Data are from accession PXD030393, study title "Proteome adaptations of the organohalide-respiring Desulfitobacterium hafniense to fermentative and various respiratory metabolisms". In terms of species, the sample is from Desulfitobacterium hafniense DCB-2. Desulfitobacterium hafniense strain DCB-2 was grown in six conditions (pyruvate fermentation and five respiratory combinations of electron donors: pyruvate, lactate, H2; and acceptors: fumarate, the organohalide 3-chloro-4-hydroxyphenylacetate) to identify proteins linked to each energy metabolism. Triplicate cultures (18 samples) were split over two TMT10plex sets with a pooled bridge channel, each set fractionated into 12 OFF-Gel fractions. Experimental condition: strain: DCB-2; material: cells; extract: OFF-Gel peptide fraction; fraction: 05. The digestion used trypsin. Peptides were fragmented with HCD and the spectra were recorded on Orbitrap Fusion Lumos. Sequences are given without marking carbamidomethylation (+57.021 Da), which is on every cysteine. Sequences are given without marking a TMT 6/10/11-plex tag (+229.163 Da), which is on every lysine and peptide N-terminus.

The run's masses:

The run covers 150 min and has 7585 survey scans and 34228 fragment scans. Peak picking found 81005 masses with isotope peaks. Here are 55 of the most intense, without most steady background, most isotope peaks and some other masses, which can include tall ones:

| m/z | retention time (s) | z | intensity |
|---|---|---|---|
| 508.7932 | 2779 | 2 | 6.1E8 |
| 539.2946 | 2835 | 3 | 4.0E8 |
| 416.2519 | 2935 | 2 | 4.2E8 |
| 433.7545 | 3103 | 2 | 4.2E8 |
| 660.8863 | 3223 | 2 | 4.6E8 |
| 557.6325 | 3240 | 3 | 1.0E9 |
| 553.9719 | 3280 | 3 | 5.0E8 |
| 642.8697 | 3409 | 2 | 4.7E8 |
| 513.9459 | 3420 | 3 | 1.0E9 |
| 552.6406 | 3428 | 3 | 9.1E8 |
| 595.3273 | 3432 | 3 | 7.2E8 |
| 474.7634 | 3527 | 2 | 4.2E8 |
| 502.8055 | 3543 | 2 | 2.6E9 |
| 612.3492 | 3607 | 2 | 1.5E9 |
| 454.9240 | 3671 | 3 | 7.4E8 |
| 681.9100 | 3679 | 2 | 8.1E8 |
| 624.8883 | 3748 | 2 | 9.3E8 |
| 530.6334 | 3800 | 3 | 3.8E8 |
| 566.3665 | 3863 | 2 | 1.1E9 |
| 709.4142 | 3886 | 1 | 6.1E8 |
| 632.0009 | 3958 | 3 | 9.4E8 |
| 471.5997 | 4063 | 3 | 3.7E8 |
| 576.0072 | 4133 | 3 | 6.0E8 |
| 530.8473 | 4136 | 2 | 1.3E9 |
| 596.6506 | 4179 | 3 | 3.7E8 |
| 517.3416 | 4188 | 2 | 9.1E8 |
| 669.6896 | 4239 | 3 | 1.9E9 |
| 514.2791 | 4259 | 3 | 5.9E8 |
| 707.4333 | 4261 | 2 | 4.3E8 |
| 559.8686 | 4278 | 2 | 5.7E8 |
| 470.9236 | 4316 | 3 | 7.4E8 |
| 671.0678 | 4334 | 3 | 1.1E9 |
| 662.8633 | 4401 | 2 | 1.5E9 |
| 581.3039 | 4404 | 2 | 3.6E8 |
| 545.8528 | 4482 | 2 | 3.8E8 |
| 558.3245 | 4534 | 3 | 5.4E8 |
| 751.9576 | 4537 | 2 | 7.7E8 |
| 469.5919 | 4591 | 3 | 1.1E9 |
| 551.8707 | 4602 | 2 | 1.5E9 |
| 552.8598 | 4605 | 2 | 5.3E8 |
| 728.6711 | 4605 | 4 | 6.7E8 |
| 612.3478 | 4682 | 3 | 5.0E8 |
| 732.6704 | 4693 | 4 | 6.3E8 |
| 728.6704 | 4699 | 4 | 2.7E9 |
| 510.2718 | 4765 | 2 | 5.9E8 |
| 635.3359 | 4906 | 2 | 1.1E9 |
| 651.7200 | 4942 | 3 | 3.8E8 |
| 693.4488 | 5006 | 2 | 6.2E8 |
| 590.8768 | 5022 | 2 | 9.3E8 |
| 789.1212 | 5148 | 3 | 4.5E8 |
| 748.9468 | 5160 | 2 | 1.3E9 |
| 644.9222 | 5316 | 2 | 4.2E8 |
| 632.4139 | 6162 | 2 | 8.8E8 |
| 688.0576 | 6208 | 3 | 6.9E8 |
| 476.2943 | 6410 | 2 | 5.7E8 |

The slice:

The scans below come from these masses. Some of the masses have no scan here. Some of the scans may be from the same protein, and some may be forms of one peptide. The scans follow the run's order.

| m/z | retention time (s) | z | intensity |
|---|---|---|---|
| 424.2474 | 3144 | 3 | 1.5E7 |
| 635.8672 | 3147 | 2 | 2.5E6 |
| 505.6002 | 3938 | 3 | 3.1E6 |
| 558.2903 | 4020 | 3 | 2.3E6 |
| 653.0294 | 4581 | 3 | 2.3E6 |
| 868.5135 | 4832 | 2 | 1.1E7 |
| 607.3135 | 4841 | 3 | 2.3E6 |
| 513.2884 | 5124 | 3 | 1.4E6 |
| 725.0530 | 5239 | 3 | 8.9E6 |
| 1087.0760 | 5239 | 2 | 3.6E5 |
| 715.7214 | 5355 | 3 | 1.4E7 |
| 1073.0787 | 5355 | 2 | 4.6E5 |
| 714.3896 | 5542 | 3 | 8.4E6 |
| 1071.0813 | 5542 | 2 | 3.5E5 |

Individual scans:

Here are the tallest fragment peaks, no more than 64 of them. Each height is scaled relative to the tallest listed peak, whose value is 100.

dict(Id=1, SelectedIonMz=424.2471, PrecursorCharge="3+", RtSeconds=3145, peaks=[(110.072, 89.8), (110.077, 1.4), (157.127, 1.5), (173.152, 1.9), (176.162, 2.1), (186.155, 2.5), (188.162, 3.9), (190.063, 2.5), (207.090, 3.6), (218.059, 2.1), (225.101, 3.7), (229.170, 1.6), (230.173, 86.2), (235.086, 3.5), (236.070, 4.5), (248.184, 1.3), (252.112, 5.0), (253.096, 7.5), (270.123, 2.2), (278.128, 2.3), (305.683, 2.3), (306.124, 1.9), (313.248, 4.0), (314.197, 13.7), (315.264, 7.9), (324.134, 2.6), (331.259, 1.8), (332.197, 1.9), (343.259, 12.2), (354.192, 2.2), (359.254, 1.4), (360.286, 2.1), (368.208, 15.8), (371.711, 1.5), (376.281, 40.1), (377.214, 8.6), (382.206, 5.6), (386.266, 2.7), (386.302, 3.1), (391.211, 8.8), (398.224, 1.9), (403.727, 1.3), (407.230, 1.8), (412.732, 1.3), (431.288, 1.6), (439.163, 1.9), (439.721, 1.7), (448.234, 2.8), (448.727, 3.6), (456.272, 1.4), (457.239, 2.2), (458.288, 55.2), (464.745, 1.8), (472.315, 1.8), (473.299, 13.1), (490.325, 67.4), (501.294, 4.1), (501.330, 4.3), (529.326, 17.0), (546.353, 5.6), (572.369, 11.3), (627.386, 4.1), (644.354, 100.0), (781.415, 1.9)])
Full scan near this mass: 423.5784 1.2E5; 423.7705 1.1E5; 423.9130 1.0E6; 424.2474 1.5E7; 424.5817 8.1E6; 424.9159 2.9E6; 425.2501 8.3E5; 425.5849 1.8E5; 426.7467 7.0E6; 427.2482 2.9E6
Plausible peptides:
* LDADHNK 99%
Protein: Glutamine--tRNA ligase (glnS, B8G0E0)
Peak assignments: 110.072 = Imm-H; 225.101 = int DH-CO; 230.173 = whole tag; 252.112 = int HN; 253.096 = int DH; 305.683 = y3-NH3²⁺; 314.197 = y3²⁺; 315.264 = a1; 324.134 = int ADH; 343.259 = b1; 359.254 = y1-NH3; 371.711 = y4²⁺; 376.281 = y1; 382.206 = b5-H2O²⁺; 391.211 = b5²⁺; 398.224 = y5-H2O²⁺; 407.230 = y5²⁺; 439.163 = int DADH; 439.721 = b6-NH3²⁺; 448.234 = b6²⁺; 458.288 = b2; 464.745 = y6²⁺; 472.315 = y2-H2O; 473.299 = y2-NH3; 490.325 = y2; 501.330 = a3; 529.326 = b3; 627.386 = y3; 644.354 = b4; 781.415 = b5

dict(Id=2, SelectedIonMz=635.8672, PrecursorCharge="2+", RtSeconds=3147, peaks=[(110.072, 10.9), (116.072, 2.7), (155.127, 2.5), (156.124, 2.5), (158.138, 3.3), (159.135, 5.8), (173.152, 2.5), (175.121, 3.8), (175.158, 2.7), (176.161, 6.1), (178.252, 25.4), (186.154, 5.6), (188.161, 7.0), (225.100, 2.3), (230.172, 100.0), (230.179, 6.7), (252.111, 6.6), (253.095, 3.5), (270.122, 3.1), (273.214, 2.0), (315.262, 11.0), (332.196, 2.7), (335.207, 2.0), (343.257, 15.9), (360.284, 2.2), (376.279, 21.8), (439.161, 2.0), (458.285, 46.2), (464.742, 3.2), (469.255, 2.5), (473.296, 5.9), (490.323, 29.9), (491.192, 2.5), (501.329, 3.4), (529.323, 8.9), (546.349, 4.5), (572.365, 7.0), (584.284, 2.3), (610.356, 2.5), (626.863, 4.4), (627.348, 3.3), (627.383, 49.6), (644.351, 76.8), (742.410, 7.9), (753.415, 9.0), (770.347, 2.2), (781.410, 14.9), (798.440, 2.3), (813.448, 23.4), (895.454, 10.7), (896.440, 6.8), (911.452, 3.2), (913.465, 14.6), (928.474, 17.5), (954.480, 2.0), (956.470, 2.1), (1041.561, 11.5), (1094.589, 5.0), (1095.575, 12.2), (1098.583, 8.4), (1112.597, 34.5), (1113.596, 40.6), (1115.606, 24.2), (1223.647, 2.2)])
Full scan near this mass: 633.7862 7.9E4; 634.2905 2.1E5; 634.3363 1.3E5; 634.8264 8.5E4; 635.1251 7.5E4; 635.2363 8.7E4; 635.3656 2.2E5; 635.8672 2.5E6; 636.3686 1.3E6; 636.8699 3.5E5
The same neutral mass as scan 1, at another charge and at about the same time. Recurring here: scan 1's b2, b3, b4, b5, y1, y2, y3 and y6²⁺.
Plausible peptides:
* LDADHNK 99%
Protein: Glutamine--tRNA ligase (glnS, B8G0E0)
Peak assignments: 110.072 = Imm-H; 225.100 = int DH-CO; 230.172 = whole tag; 252.111 = int HN; 253.095 = int DH; 315.262 = a1; 343.257 = b1; 376.279 = y1; 439.161 = int DADH; 458.285 = b2; 464.742 = y6²⁺; 473.296 = y2-NH3; 490.323 = y2; 501.329 = a3; 529.323 = b3; 610.356 = y3-NH3; 626.863 = precursor-H2O²⁺; 627.348 = precursor-NH3²⁺; 627.383 = y3; 644.351 = b4; 742.410 = y4; 753.415 = a5; 781.410 = b5; 813.448 = y5; 895.454 = b6; 911.452 = y6-NH3; 928.474 = y6

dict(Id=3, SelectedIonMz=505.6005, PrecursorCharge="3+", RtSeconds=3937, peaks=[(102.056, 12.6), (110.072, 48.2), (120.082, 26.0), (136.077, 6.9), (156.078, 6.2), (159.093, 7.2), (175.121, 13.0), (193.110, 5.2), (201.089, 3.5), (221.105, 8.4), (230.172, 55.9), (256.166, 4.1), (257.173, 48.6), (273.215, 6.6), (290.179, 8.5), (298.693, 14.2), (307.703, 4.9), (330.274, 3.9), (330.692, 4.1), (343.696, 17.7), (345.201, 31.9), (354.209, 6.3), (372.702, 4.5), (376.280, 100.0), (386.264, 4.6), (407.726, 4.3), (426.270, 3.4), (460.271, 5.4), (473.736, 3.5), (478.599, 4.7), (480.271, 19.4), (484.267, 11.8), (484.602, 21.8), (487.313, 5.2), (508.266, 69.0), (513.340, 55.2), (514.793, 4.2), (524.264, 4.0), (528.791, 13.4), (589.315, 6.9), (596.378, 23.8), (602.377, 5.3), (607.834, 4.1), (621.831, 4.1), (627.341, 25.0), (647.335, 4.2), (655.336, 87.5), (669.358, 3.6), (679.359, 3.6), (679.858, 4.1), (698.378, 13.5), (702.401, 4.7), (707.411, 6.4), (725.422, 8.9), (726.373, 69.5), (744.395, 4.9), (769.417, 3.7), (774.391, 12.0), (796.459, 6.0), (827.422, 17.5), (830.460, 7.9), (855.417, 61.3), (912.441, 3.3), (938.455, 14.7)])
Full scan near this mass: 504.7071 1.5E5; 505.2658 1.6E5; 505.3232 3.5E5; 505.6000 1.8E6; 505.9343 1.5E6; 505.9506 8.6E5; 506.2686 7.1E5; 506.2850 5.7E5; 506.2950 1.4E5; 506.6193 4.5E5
Plausible peptides:
* DYFAEM[Oxidation]HK 99%
Protein: Glutamine--tRNA ligase (glnS, B8G0E0)
Peak assignments: 102.056 = Imm-E; 110.072 = Imm-H; 120.082 = Imm-F; 136.077 = Imm-Y; 201.089 = int AE; 230.172 = whole tag; 257.173 = y2²⁺; 298.693 = y3-CH4SO²⁺; 330.692 = y3²⁺; 345.201 = b1; 376.280 = y1; 480.271 = a2; 484.267 = precursor-CH4SO³⁺; 508.266 = b2; 513.340 = y2; 596.378 = y3-CH4SO; 627.341 = a3; 655.336 = b3; 698.378 = a4; 725.422 = y4-CH4SO; 726.373 = b4; 796.459 = y5-CH4SO; 827.422 = a5; 855.417 = b5; 938.455 = b6-CH4SO

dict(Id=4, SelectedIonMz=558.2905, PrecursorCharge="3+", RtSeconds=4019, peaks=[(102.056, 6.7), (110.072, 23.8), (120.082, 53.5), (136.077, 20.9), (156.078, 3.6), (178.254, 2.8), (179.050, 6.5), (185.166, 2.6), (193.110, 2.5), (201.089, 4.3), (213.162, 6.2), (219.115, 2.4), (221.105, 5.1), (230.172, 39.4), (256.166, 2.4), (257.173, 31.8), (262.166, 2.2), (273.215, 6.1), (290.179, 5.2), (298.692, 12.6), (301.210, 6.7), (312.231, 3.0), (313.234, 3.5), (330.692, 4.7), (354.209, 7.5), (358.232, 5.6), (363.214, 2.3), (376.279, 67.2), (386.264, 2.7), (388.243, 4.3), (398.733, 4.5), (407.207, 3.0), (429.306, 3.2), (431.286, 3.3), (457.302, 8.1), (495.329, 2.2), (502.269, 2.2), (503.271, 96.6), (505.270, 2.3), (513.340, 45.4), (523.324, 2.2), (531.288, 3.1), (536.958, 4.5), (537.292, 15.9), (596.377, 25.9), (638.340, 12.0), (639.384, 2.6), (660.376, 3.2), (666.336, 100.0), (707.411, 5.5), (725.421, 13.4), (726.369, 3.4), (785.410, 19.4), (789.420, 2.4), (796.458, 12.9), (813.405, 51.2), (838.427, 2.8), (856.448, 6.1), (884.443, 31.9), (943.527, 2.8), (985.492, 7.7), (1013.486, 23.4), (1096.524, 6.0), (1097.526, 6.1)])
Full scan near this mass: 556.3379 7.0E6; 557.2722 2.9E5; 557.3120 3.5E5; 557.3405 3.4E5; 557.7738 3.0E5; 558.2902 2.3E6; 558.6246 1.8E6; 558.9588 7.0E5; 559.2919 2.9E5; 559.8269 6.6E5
Compared with scan 3, the neutral mass is about 158.07 Da heavier. Shared peaks include scan 3's y1, y2, y2²⁺ and y3²⁺. Moved by the same mass: that scan's b1 to 503.271 (b3 here), b2 to 666.336 (b4 here), b3 to 813.405 (b5 here), b4 to 884.443 (b6 here), b5 to 1013.486 (b7 here).
Plausible peptides:
* ASDYFAEM[Oxidation]HK 99%
Protein: Glutamine--tRNA ligase (glnS, B8G0E0)
Peak assignments: 102.056 = Imm-E; 110.072 = Imm-H; 120.082 = Imm-F; 136.077 = Imm-Y; 201.089 = int AE; 219.115 = int FA; 230.172 = whole tag; 257.173 = y2²⁺; 273.215 = a1; 298.692 = y3-CH4SO²⁺; 301.210 = b1; 330.692 = y3²⁺; 376.279 = y1; 388.243 = b2; 495.329 = y2-H2O; 503.271 = b3; 513.340 = y2; 536.958 = precursor-CH4SO³⁺; 596.377 = y3-CH4SO; 638.340 = a4; 660.376 = y3; 666.336 = b4; 725.421 = y4-CH4SO; 785.410 = a5; 789.420 = y4; 796.458 = y5-CH4SO; 813.405 = b5; 856.448 = a6; 884.443 = b6; 943.527 = y6-CH4SO; 985.492 = a7; 1013.486 = b7; 1096.524 = b8-CH4SO; 1097.526 = b8-CH4SO 13C

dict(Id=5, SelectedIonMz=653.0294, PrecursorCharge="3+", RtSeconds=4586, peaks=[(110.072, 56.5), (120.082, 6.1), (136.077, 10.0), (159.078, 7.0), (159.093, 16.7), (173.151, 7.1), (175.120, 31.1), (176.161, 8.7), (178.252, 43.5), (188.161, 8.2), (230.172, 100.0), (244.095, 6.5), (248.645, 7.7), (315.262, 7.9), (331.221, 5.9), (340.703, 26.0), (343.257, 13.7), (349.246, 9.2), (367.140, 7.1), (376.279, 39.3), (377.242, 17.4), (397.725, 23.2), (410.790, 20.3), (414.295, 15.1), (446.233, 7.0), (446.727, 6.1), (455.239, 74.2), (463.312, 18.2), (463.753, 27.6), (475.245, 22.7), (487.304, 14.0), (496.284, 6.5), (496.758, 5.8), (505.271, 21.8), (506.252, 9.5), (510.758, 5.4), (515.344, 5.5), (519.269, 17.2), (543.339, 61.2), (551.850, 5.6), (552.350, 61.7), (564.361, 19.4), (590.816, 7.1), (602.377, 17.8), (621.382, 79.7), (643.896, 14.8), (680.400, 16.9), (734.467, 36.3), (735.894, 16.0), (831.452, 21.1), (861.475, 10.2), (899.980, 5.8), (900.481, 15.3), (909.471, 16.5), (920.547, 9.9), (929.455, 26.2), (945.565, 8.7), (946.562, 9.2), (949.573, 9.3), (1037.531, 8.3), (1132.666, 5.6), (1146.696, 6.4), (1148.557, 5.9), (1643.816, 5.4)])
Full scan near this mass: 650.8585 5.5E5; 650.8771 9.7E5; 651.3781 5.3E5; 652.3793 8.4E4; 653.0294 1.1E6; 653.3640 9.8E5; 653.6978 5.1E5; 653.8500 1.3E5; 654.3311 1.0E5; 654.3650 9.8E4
Plausible peptides:
* LAEHNDQWLGTSK 99%
Protein: Reductive dehalogenase (Dhaf_0689, B8FVW7)
Peak assignments: 110.072 = Imm-H; 159.078 = int GT; 159.093 = Imm-W; 230.172 = whole tag; 244.095 = int DQ; 315.262 = a1; 340.703 = b4²⁺; 343.257 = b1; 367.140 = int HND; 376.279 = y1; 397.725 = b5²⁺; 414.295 = b2; 446.233 = b6-H2O²⁺; 446.727 = b6-NH3²⁺; 455.239 = b6²⁺; 463.312 = y2; 510.758 = b7-NH3²⁺; 515.344 = a3; 519.269 = b7²⁺; 543.339 = b3; 564.361 = y3; 621.382 = y4; 680.400 = b4; 734.467 = y5; 909.471 = b6; 920.547 = y6; 1037.531 = b7

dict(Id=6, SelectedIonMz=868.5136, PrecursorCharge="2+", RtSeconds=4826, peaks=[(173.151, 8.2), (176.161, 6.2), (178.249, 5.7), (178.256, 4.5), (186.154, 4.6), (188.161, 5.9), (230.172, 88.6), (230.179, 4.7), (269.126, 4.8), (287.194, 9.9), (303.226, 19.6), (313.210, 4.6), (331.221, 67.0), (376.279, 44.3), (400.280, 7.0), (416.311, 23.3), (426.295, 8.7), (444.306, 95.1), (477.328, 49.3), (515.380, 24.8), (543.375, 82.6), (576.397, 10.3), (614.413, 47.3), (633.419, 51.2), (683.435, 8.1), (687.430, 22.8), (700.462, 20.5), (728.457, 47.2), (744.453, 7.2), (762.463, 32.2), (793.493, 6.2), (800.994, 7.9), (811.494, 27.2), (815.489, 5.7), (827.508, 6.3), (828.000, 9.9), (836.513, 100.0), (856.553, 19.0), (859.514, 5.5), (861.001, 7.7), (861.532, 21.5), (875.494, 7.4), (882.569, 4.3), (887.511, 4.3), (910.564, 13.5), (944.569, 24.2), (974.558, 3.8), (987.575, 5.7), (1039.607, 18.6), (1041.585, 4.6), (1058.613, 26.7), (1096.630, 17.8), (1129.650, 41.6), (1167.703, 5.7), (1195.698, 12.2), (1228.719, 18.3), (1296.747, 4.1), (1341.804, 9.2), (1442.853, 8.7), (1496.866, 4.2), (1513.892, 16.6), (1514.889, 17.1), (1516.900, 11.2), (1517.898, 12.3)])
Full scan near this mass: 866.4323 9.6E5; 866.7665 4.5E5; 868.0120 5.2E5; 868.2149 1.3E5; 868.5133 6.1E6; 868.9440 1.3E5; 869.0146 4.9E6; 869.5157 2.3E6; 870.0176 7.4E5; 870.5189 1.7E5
Plausible peptides:
* TLVANM[Oxidation]VEGVTK 99%
Protein: Large ribosomal subunit protein uL6 (rplF, B8G1Y1)
Peak assignments: 230.172 = whole tag; 303.226 = a1; 331.221 = b1; 376.279 = y1; 416.311 = a2; 426.295 = b2-H2O; 444.306 = b2; 477.328 = y2; 515.380 = a3; 543.375 = b3; 576.397 = y3; 614.413 = b4; 633.419 = y4; 700.462 = a5; 728.457 = b5; 744.453 = y5-H2O; 762.463 = y5; 811.494 = b6-CH4SO; 836.513 = precursor-CH4SO²⁺; 859.514 = precursor-H2O²⁺; 861.532 = y6; 875.494 = b6; 910.564 = b7-CH4SO; 944.569 = y7-CH4SO; 974.558 = b7; 1039.607 = b8-CH4SO; 1058.613 = y8-CH4SO; 1096.630 = b9-CH4SO; 1129.650 = y9-CH4SO; 1195.698 = b10-CH4SO; 1228.719 = y10-CH4SO; 1296.747 = b11-CH4SO; 1341.804 = y11-CH4SO

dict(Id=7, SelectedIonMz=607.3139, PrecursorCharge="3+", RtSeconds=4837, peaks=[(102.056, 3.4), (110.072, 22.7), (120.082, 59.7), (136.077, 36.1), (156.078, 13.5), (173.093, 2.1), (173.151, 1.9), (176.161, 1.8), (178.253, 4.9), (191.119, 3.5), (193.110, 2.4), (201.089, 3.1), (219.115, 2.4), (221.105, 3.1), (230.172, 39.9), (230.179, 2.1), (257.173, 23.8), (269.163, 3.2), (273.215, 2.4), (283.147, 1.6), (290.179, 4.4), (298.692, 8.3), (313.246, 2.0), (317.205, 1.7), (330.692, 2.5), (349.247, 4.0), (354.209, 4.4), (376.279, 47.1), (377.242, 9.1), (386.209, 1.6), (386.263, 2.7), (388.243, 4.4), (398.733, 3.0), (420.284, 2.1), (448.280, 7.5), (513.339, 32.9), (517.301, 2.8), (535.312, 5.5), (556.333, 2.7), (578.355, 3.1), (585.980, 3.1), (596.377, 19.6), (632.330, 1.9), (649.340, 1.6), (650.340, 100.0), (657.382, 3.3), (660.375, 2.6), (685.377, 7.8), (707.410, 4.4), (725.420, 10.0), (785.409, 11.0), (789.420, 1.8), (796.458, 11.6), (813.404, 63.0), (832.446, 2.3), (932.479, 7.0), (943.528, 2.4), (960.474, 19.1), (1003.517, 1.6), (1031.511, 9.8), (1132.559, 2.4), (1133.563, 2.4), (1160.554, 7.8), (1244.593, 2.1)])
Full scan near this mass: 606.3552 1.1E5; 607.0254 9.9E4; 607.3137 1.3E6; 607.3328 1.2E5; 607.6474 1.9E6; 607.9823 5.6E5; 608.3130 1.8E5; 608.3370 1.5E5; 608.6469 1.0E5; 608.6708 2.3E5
Relative to scan 4, the neutral mass is about 147.07 Da heavier. Recurring here: scan 4's y1, y2, y2²⁺, y3, y3²⁺ and y4. Shifted by that mass: scan 4's b1 to 448.280 (b2 here), b2 to 535.312 (b3 here), b3 to 650.340 (b4 here), b4 to 813.404 (b5 here), b5 to 960.474 (b6 here).
Plausible peptides:
* FASDYFAEM[Oxidation]HK 99%
Protein: Glutamine--tRNA ligase (glnS, B8G0E0)
Peak assignments: 102.056 = Imm-E; 110.072 = Imm-H; 120.082 = Imm-F; 136.077 = Imm-Y; 173.093 = int AE-CO; 191.119 = int FA-CO; 201.089 = int AE; 219.115 = int FA; 230.172 = whole tag; 257.173 = y2²⁺; 298.692 = y3-CH4SO²⁺; 330.692 = y3²⁺; 349.247 = a1; 376.279 = y1; 377.242 = b1; 386.209 = y4-H2O²⁺; 420.284 = a2; 448.280 = b2; 513.339 = y2; 517.301 = b3-H2O; 535.312 = b3; 585.980 = precursor-CH4SO³⁺; 596.377 = y3-CH4SO; 632.330 = b4-H2O; 650.340 = b4; 660.375 = y3; 725.420 = y4-CH4SO; 785.409 = a5; 789.420 = y4; 796.458 = y5-CH4SO; 813.404 = b5; 932.479 = a6; 943.528 = y6-CH4SO; 960.474 = b6; 1003.517 = a7; 1031.511 = b7; 1132.559 = a8; 1133.563 = a8 13C; 1160.554 = b8

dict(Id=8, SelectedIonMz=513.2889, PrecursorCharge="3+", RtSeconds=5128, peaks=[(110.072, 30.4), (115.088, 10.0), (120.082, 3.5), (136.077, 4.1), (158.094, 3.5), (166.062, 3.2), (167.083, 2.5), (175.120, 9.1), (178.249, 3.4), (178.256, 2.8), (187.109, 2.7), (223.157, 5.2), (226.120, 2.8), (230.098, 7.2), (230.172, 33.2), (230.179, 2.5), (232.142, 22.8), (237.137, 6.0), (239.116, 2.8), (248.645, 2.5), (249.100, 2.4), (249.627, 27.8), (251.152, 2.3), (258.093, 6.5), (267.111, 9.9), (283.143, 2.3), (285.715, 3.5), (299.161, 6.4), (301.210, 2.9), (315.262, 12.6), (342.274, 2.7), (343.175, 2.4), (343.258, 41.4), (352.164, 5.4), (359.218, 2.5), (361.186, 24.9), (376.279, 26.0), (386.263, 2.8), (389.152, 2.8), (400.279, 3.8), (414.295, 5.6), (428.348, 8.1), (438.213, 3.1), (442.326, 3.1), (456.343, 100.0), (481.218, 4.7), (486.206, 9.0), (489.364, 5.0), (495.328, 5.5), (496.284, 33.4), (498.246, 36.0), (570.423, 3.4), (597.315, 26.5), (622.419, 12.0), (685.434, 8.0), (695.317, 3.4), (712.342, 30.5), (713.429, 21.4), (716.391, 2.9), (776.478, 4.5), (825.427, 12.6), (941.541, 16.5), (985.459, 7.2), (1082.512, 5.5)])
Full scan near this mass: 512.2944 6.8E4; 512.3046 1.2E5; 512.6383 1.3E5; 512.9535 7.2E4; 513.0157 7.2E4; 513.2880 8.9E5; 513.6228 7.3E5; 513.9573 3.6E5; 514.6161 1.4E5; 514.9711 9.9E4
Plausible peptides:
* IIPCLDVHEGR 99%
Protein: Imidazole glycerol phosphate synthase subunit HisF (hisF, B8FP24)
Peak assignments: 110.072 = Imm-H; 158.094 = y1-NH3; 175.120 = y1; 230.098 = int PC-CO; 230.172 = whole tag; 232.142 = y2; 237.137 = int VH; 239.116 = int HE-CO; 249.100 = int HE-H2O; 249.627 = y4²⁺; 258.093 = int PC; 267.111 = int HE; 299.161 = y5²⁺; 315.262 = a1; 343.175 = y3-H2O; 343.258 = b1; 352.164 = int DVH; 361.186 = y3; 389.152 = int CLD; 428.348 = a2; 456.343 = b2; 481.218 = y4-NH3; 486.206 = int PCLD; 498.246 = y4; 597.315 = y5; 685.434 = a4; 695.317 = y6-NH3; 712.342 = y6; 713.429 = b4; 825.427 = y7; 941.541 = b6; 985.459 = y8; 1082.512 = y9

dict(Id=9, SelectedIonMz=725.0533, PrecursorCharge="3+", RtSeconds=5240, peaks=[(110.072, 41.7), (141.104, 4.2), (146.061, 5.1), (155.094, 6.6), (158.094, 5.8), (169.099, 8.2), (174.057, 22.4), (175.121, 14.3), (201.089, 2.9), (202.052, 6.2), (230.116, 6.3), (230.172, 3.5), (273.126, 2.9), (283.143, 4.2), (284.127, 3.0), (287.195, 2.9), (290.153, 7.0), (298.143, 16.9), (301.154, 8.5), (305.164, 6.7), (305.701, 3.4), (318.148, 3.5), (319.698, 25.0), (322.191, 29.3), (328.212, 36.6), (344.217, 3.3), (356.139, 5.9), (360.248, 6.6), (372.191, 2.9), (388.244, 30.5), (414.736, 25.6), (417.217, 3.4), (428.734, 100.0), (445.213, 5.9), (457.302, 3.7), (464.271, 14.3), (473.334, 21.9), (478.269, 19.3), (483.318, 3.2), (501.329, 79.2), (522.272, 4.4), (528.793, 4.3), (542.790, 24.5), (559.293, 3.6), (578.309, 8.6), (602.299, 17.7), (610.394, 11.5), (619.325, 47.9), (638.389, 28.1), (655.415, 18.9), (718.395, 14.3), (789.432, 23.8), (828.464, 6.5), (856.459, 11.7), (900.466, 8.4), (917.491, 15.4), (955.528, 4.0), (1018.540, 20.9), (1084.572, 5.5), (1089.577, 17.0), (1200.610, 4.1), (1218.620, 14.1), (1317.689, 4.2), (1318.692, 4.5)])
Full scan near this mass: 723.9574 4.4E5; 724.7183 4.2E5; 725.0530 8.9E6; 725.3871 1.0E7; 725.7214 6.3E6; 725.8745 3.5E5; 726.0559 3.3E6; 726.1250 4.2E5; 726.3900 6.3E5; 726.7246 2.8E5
Plausible peptides:
* GTIHW[Dioxidation]VEATQAVPAEFR 90%
Protein: Glutamine--tRNA ligase (glnS, B8G0E0)
Peak assignments: 110.072 = Imm-H; 141.104 = int PA-CO; 158.094 = y1-NH3; 169.099 = int PA; 175.121 = y1; 201.089 = int EA; 230.116 = int TQ; 230.172 = whole tag; 283.143 = int ATQ-H2O; 287.195 = b1; 290.153 = int W[Dioxidation]V-CO; 298.143 = int PAE; 301.154 = int ATQ; 305.164 = y2-NH3; 318.148 = int W[Dioxidation]V; 319.698 = b4²⁺; 322.191 = y2; 356.139 = int HW[Dioxidation]; 360.248 = a2; 372.191 = int ATQA; 388.244 = b2; 428.734 = b5²⁺; 445.213 = int PAEF; 473.334 = a3; 478.269 = b6²⁺; 483.318 = b3-H2O; 501.329 = b3; 522.272 = y4; 542.790 = b7²⁺; 578.309 = b8²⁺; 602.299 = y5-NH3; 610.394 = a4; 619.325 = y5; 638.389 = b4; 718.395 = y6; 789.432 = y7; 828.464 = a5; 856.459 = b5; 900.466 = y8-NH3; 917.491 = y8; 955.528 = b6; 1018.540 = y9; 1084.572 = b7; 1089.577 = y10; 1200.610 = y11-H2O; 1218.620 = y11; 1317.689 = y12; 1318.692 = y12 13C

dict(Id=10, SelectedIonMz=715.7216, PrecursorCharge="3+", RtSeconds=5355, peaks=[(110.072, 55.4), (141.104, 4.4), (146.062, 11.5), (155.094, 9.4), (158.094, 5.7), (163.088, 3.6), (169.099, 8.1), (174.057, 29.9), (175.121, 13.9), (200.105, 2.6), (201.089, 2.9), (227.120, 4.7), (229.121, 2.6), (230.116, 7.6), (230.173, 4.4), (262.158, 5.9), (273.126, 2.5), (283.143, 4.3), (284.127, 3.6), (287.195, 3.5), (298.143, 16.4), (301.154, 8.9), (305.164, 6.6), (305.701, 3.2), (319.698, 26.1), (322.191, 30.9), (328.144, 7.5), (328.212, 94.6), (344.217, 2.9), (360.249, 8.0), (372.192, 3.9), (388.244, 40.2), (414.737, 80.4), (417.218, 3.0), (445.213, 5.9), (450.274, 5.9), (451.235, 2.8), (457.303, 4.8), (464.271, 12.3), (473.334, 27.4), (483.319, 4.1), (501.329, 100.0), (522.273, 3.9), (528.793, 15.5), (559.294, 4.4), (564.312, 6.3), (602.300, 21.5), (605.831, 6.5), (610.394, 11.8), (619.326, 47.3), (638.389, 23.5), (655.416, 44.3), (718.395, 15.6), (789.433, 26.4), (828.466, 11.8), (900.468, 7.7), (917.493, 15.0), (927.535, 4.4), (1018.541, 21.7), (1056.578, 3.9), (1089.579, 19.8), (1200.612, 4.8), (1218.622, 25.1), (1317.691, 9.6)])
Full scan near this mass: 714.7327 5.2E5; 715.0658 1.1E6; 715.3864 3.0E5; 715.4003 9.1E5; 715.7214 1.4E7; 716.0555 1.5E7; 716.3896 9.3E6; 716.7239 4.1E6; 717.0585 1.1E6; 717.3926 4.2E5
Relative to scan 9, this peptide measures about 28.00 Da lighter. Shared peaks include scan 9's y5, y6, y7, y8, y9, y10, y11 and y12. Shifted by that mass, divided by the ion's charge: scan 9's b5 to 828.466, b5²⁺ to 414.737, b6 to 927.535, b6²⁺ to 464.271, b7 to 1056.578.
Plausible peptides:
* GTIHW[Trp->Kynurenin]VEATQAVPAEFR 90%
Protein: Glutamine--tRNA ligase (glnS, B8G0E0)
Peak assignments: 110.072 = Imm-H; 141.104 = int PA-CO; 158.094 = y1-NH3; 169.099 = int PA; 175.121 = y1; 200.105 = int QA; 201.089 = int EA; 229.121 = int VE; 230.116 = int TQ; 230.173 = whole tag; 283.143 = int ATQ-H2O; 287.195 = b1; 298.143 = int PAE; 301.154 = int ATQ; 305.164 = y2-NH3; 319.698 = b4²⁺; 322.191 = y2; 328.144 = int HW[Trp->Kynurenin]; 360.249 = a2; 372.192 = int ATQA; 388.244 = b2; 414.737 = b5²⁺; 445.213 = int PAEF; 451.235 = y3; 464.271 = b6²⁺; 473.334 = a3; 483.319 = b3-H2O; 501.329 = b3; 522.273 = y4; 528.793 = b7²⁺; 564.312 = b8²⁺; 602.300 = y5-NH3; 605.831 = b9-H2O²⁺; 610.394 = a4; 619.326 = y5; 638.389 = b4; 718.395 = y6; 789.433 = y7; 828.466 = b5; 900.468 = y8-NH3; 917.493 = y8; 927.535 = b6; 1018.541 = y9; 1056.578 = b7; 1089.579 = y10; 1200.612 = y11-H2O; 1218.622 = y11; 1317.691 = y12

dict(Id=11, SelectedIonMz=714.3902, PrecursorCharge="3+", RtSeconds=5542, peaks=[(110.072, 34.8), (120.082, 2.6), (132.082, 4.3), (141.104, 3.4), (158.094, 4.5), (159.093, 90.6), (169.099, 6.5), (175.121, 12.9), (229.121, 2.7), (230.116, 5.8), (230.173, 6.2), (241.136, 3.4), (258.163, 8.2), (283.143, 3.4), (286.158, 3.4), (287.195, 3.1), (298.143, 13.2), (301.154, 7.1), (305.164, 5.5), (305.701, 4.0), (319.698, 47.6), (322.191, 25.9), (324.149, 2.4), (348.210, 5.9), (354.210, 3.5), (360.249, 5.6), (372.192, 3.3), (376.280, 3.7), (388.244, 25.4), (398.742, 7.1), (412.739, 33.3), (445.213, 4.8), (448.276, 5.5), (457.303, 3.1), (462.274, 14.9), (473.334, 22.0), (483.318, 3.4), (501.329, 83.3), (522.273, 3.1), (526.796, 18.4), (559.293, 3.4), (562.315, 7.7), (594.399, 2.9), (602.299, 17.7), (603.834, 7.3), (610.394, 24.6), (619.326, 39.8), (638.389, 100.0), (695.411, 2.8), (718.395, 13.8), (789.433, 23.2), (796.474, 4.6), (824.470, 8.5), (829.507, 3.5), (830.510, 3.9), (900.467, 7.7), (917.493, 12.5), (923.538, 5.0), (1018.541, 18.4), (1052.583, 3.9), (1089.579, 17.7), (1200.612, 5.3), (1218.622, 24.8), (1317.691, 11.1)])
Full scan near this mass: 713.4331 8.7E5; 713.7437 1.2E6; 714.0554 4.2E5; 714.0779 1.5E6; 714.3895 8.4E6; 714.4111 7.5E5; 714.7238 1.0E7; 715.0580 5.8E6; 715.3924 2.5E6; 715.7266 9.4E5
Against scan 10, the neutral mass is about 3.99 Da lighter. The peaks in common include that scan's y5, y6, y7, y8, y9, y10, y11 and y12. Moved by the same mass, divided by the ion's charge: scan 10's b5 to 824.470, b5²⁺ to 412.739, b6 to 923.538, b6²⁺ to 462.274, b7 to 1052.583.
Plausible peptides:
* GTIHWVEATQAVPAEFR 99%
Protein: Glutamine--tRNA ligase (glnS, B8G0E0)
Peak assignments: 110.072 = Imm-H; 120.082 = Imm-F; 141.104 = int PA-CO; 158.094 = y1-NH3; 159.093 = Imm-W; 169.099 = int PA; 175.121 = y1; 229.121 = int VE; 230.116 = int TQ; 230.173 = whole tag; 258.163 = int WV-CO; 283.143 = int ATQ-H2O; 286.158 = int WV; 287.195 = b1; 298.143 = int PAE; 301.154 = int ATQ; 305.164 = y2-NH3; 319.698 = b4²⁺; 322.191 = y2; 324.149 = int HW; 360.249 = a2; 372.192 = int ATQA; 388.244 = b2; 412.739 = b5²⁺; 445.213 = int PAEF; 462.274 = b6²⁺; 473.334 = a3; 483.318 = b3-H2O; 501.329 = b3; 522.273 = y4; 526.796 = b7²⁺; 562.315 = b8²⁺; 602.299 = y5-NH3; 603.834 = b9-H2O²⁺; 610.394 = a4; 619.326 = y5; 638.389 = b4; 718.395 = y6; 789.433 = y7; 796.474 = a5; 824.470 = b5; 900.467 = y8-NH3; 917.493 = y8; 923.538 = b6; 1018.541 = y9; 1052.583 = b7; 1089.579 = y10; 1200.612 = y11-H2O; 1218.622 = y11; 1317.691 = y12

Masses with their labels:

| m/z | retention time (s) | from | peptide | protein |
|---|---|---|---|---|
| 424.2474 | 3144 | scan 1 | LDADHNK | glnS |
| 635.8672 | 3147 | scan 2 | LDADHNK | glnS |
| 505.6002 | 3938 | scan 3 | DYFAEM[Oxidation]HK | glnS |
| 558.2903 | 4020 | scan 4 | ASDYFAEM[Oxidation]HK | glnS |
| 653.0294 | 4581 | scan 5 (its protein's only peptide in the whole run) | LAEHNDQWLGTSK | Reductive dehalogenase (B8FVW7) (rests on one peptide) |
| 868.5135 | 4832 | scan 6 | TLVANM[Oxidation]VEGVTK | rplF |
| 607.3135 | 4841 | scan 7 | FASDYFAEM[Oxidation]HK | glnS |
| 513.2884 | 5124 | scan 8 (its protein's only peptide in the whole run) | IIPCLDVHEGR | hisF (rests on one peptide) |
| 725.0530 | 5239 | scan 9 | GTIHW[Dioxidation]VEATQAVPAEFR | glnS |
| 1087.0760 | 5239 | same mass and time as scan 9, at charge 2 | GTIHW[Dioxidation]VEATQAVPAEFR | glnS |
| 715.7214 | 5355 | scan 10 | GTIHW[Trp->Kynurenin]VEATQAVPAEFR | glnS |
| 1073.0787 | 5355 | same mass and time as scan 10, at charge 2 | GTIHW[Trp->Kynurenin]VEATQAVPAEFR | glnS |
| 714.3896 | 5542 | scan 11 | GTIHWVEATQAVPAEFR | glnS |
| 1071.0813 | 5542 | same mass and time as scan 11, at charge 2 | GTIHWVEATQAVPAEFR | glnS |

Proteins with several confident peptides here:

- Scans 1, 2, 3, 4, 7, 9, 10 and 11: 5 peptides of Glutamine--tRNA ligase (glnS, B8G0E0). These scans cover residues 97-107, 363-369 and 454-470 of its 540 residues.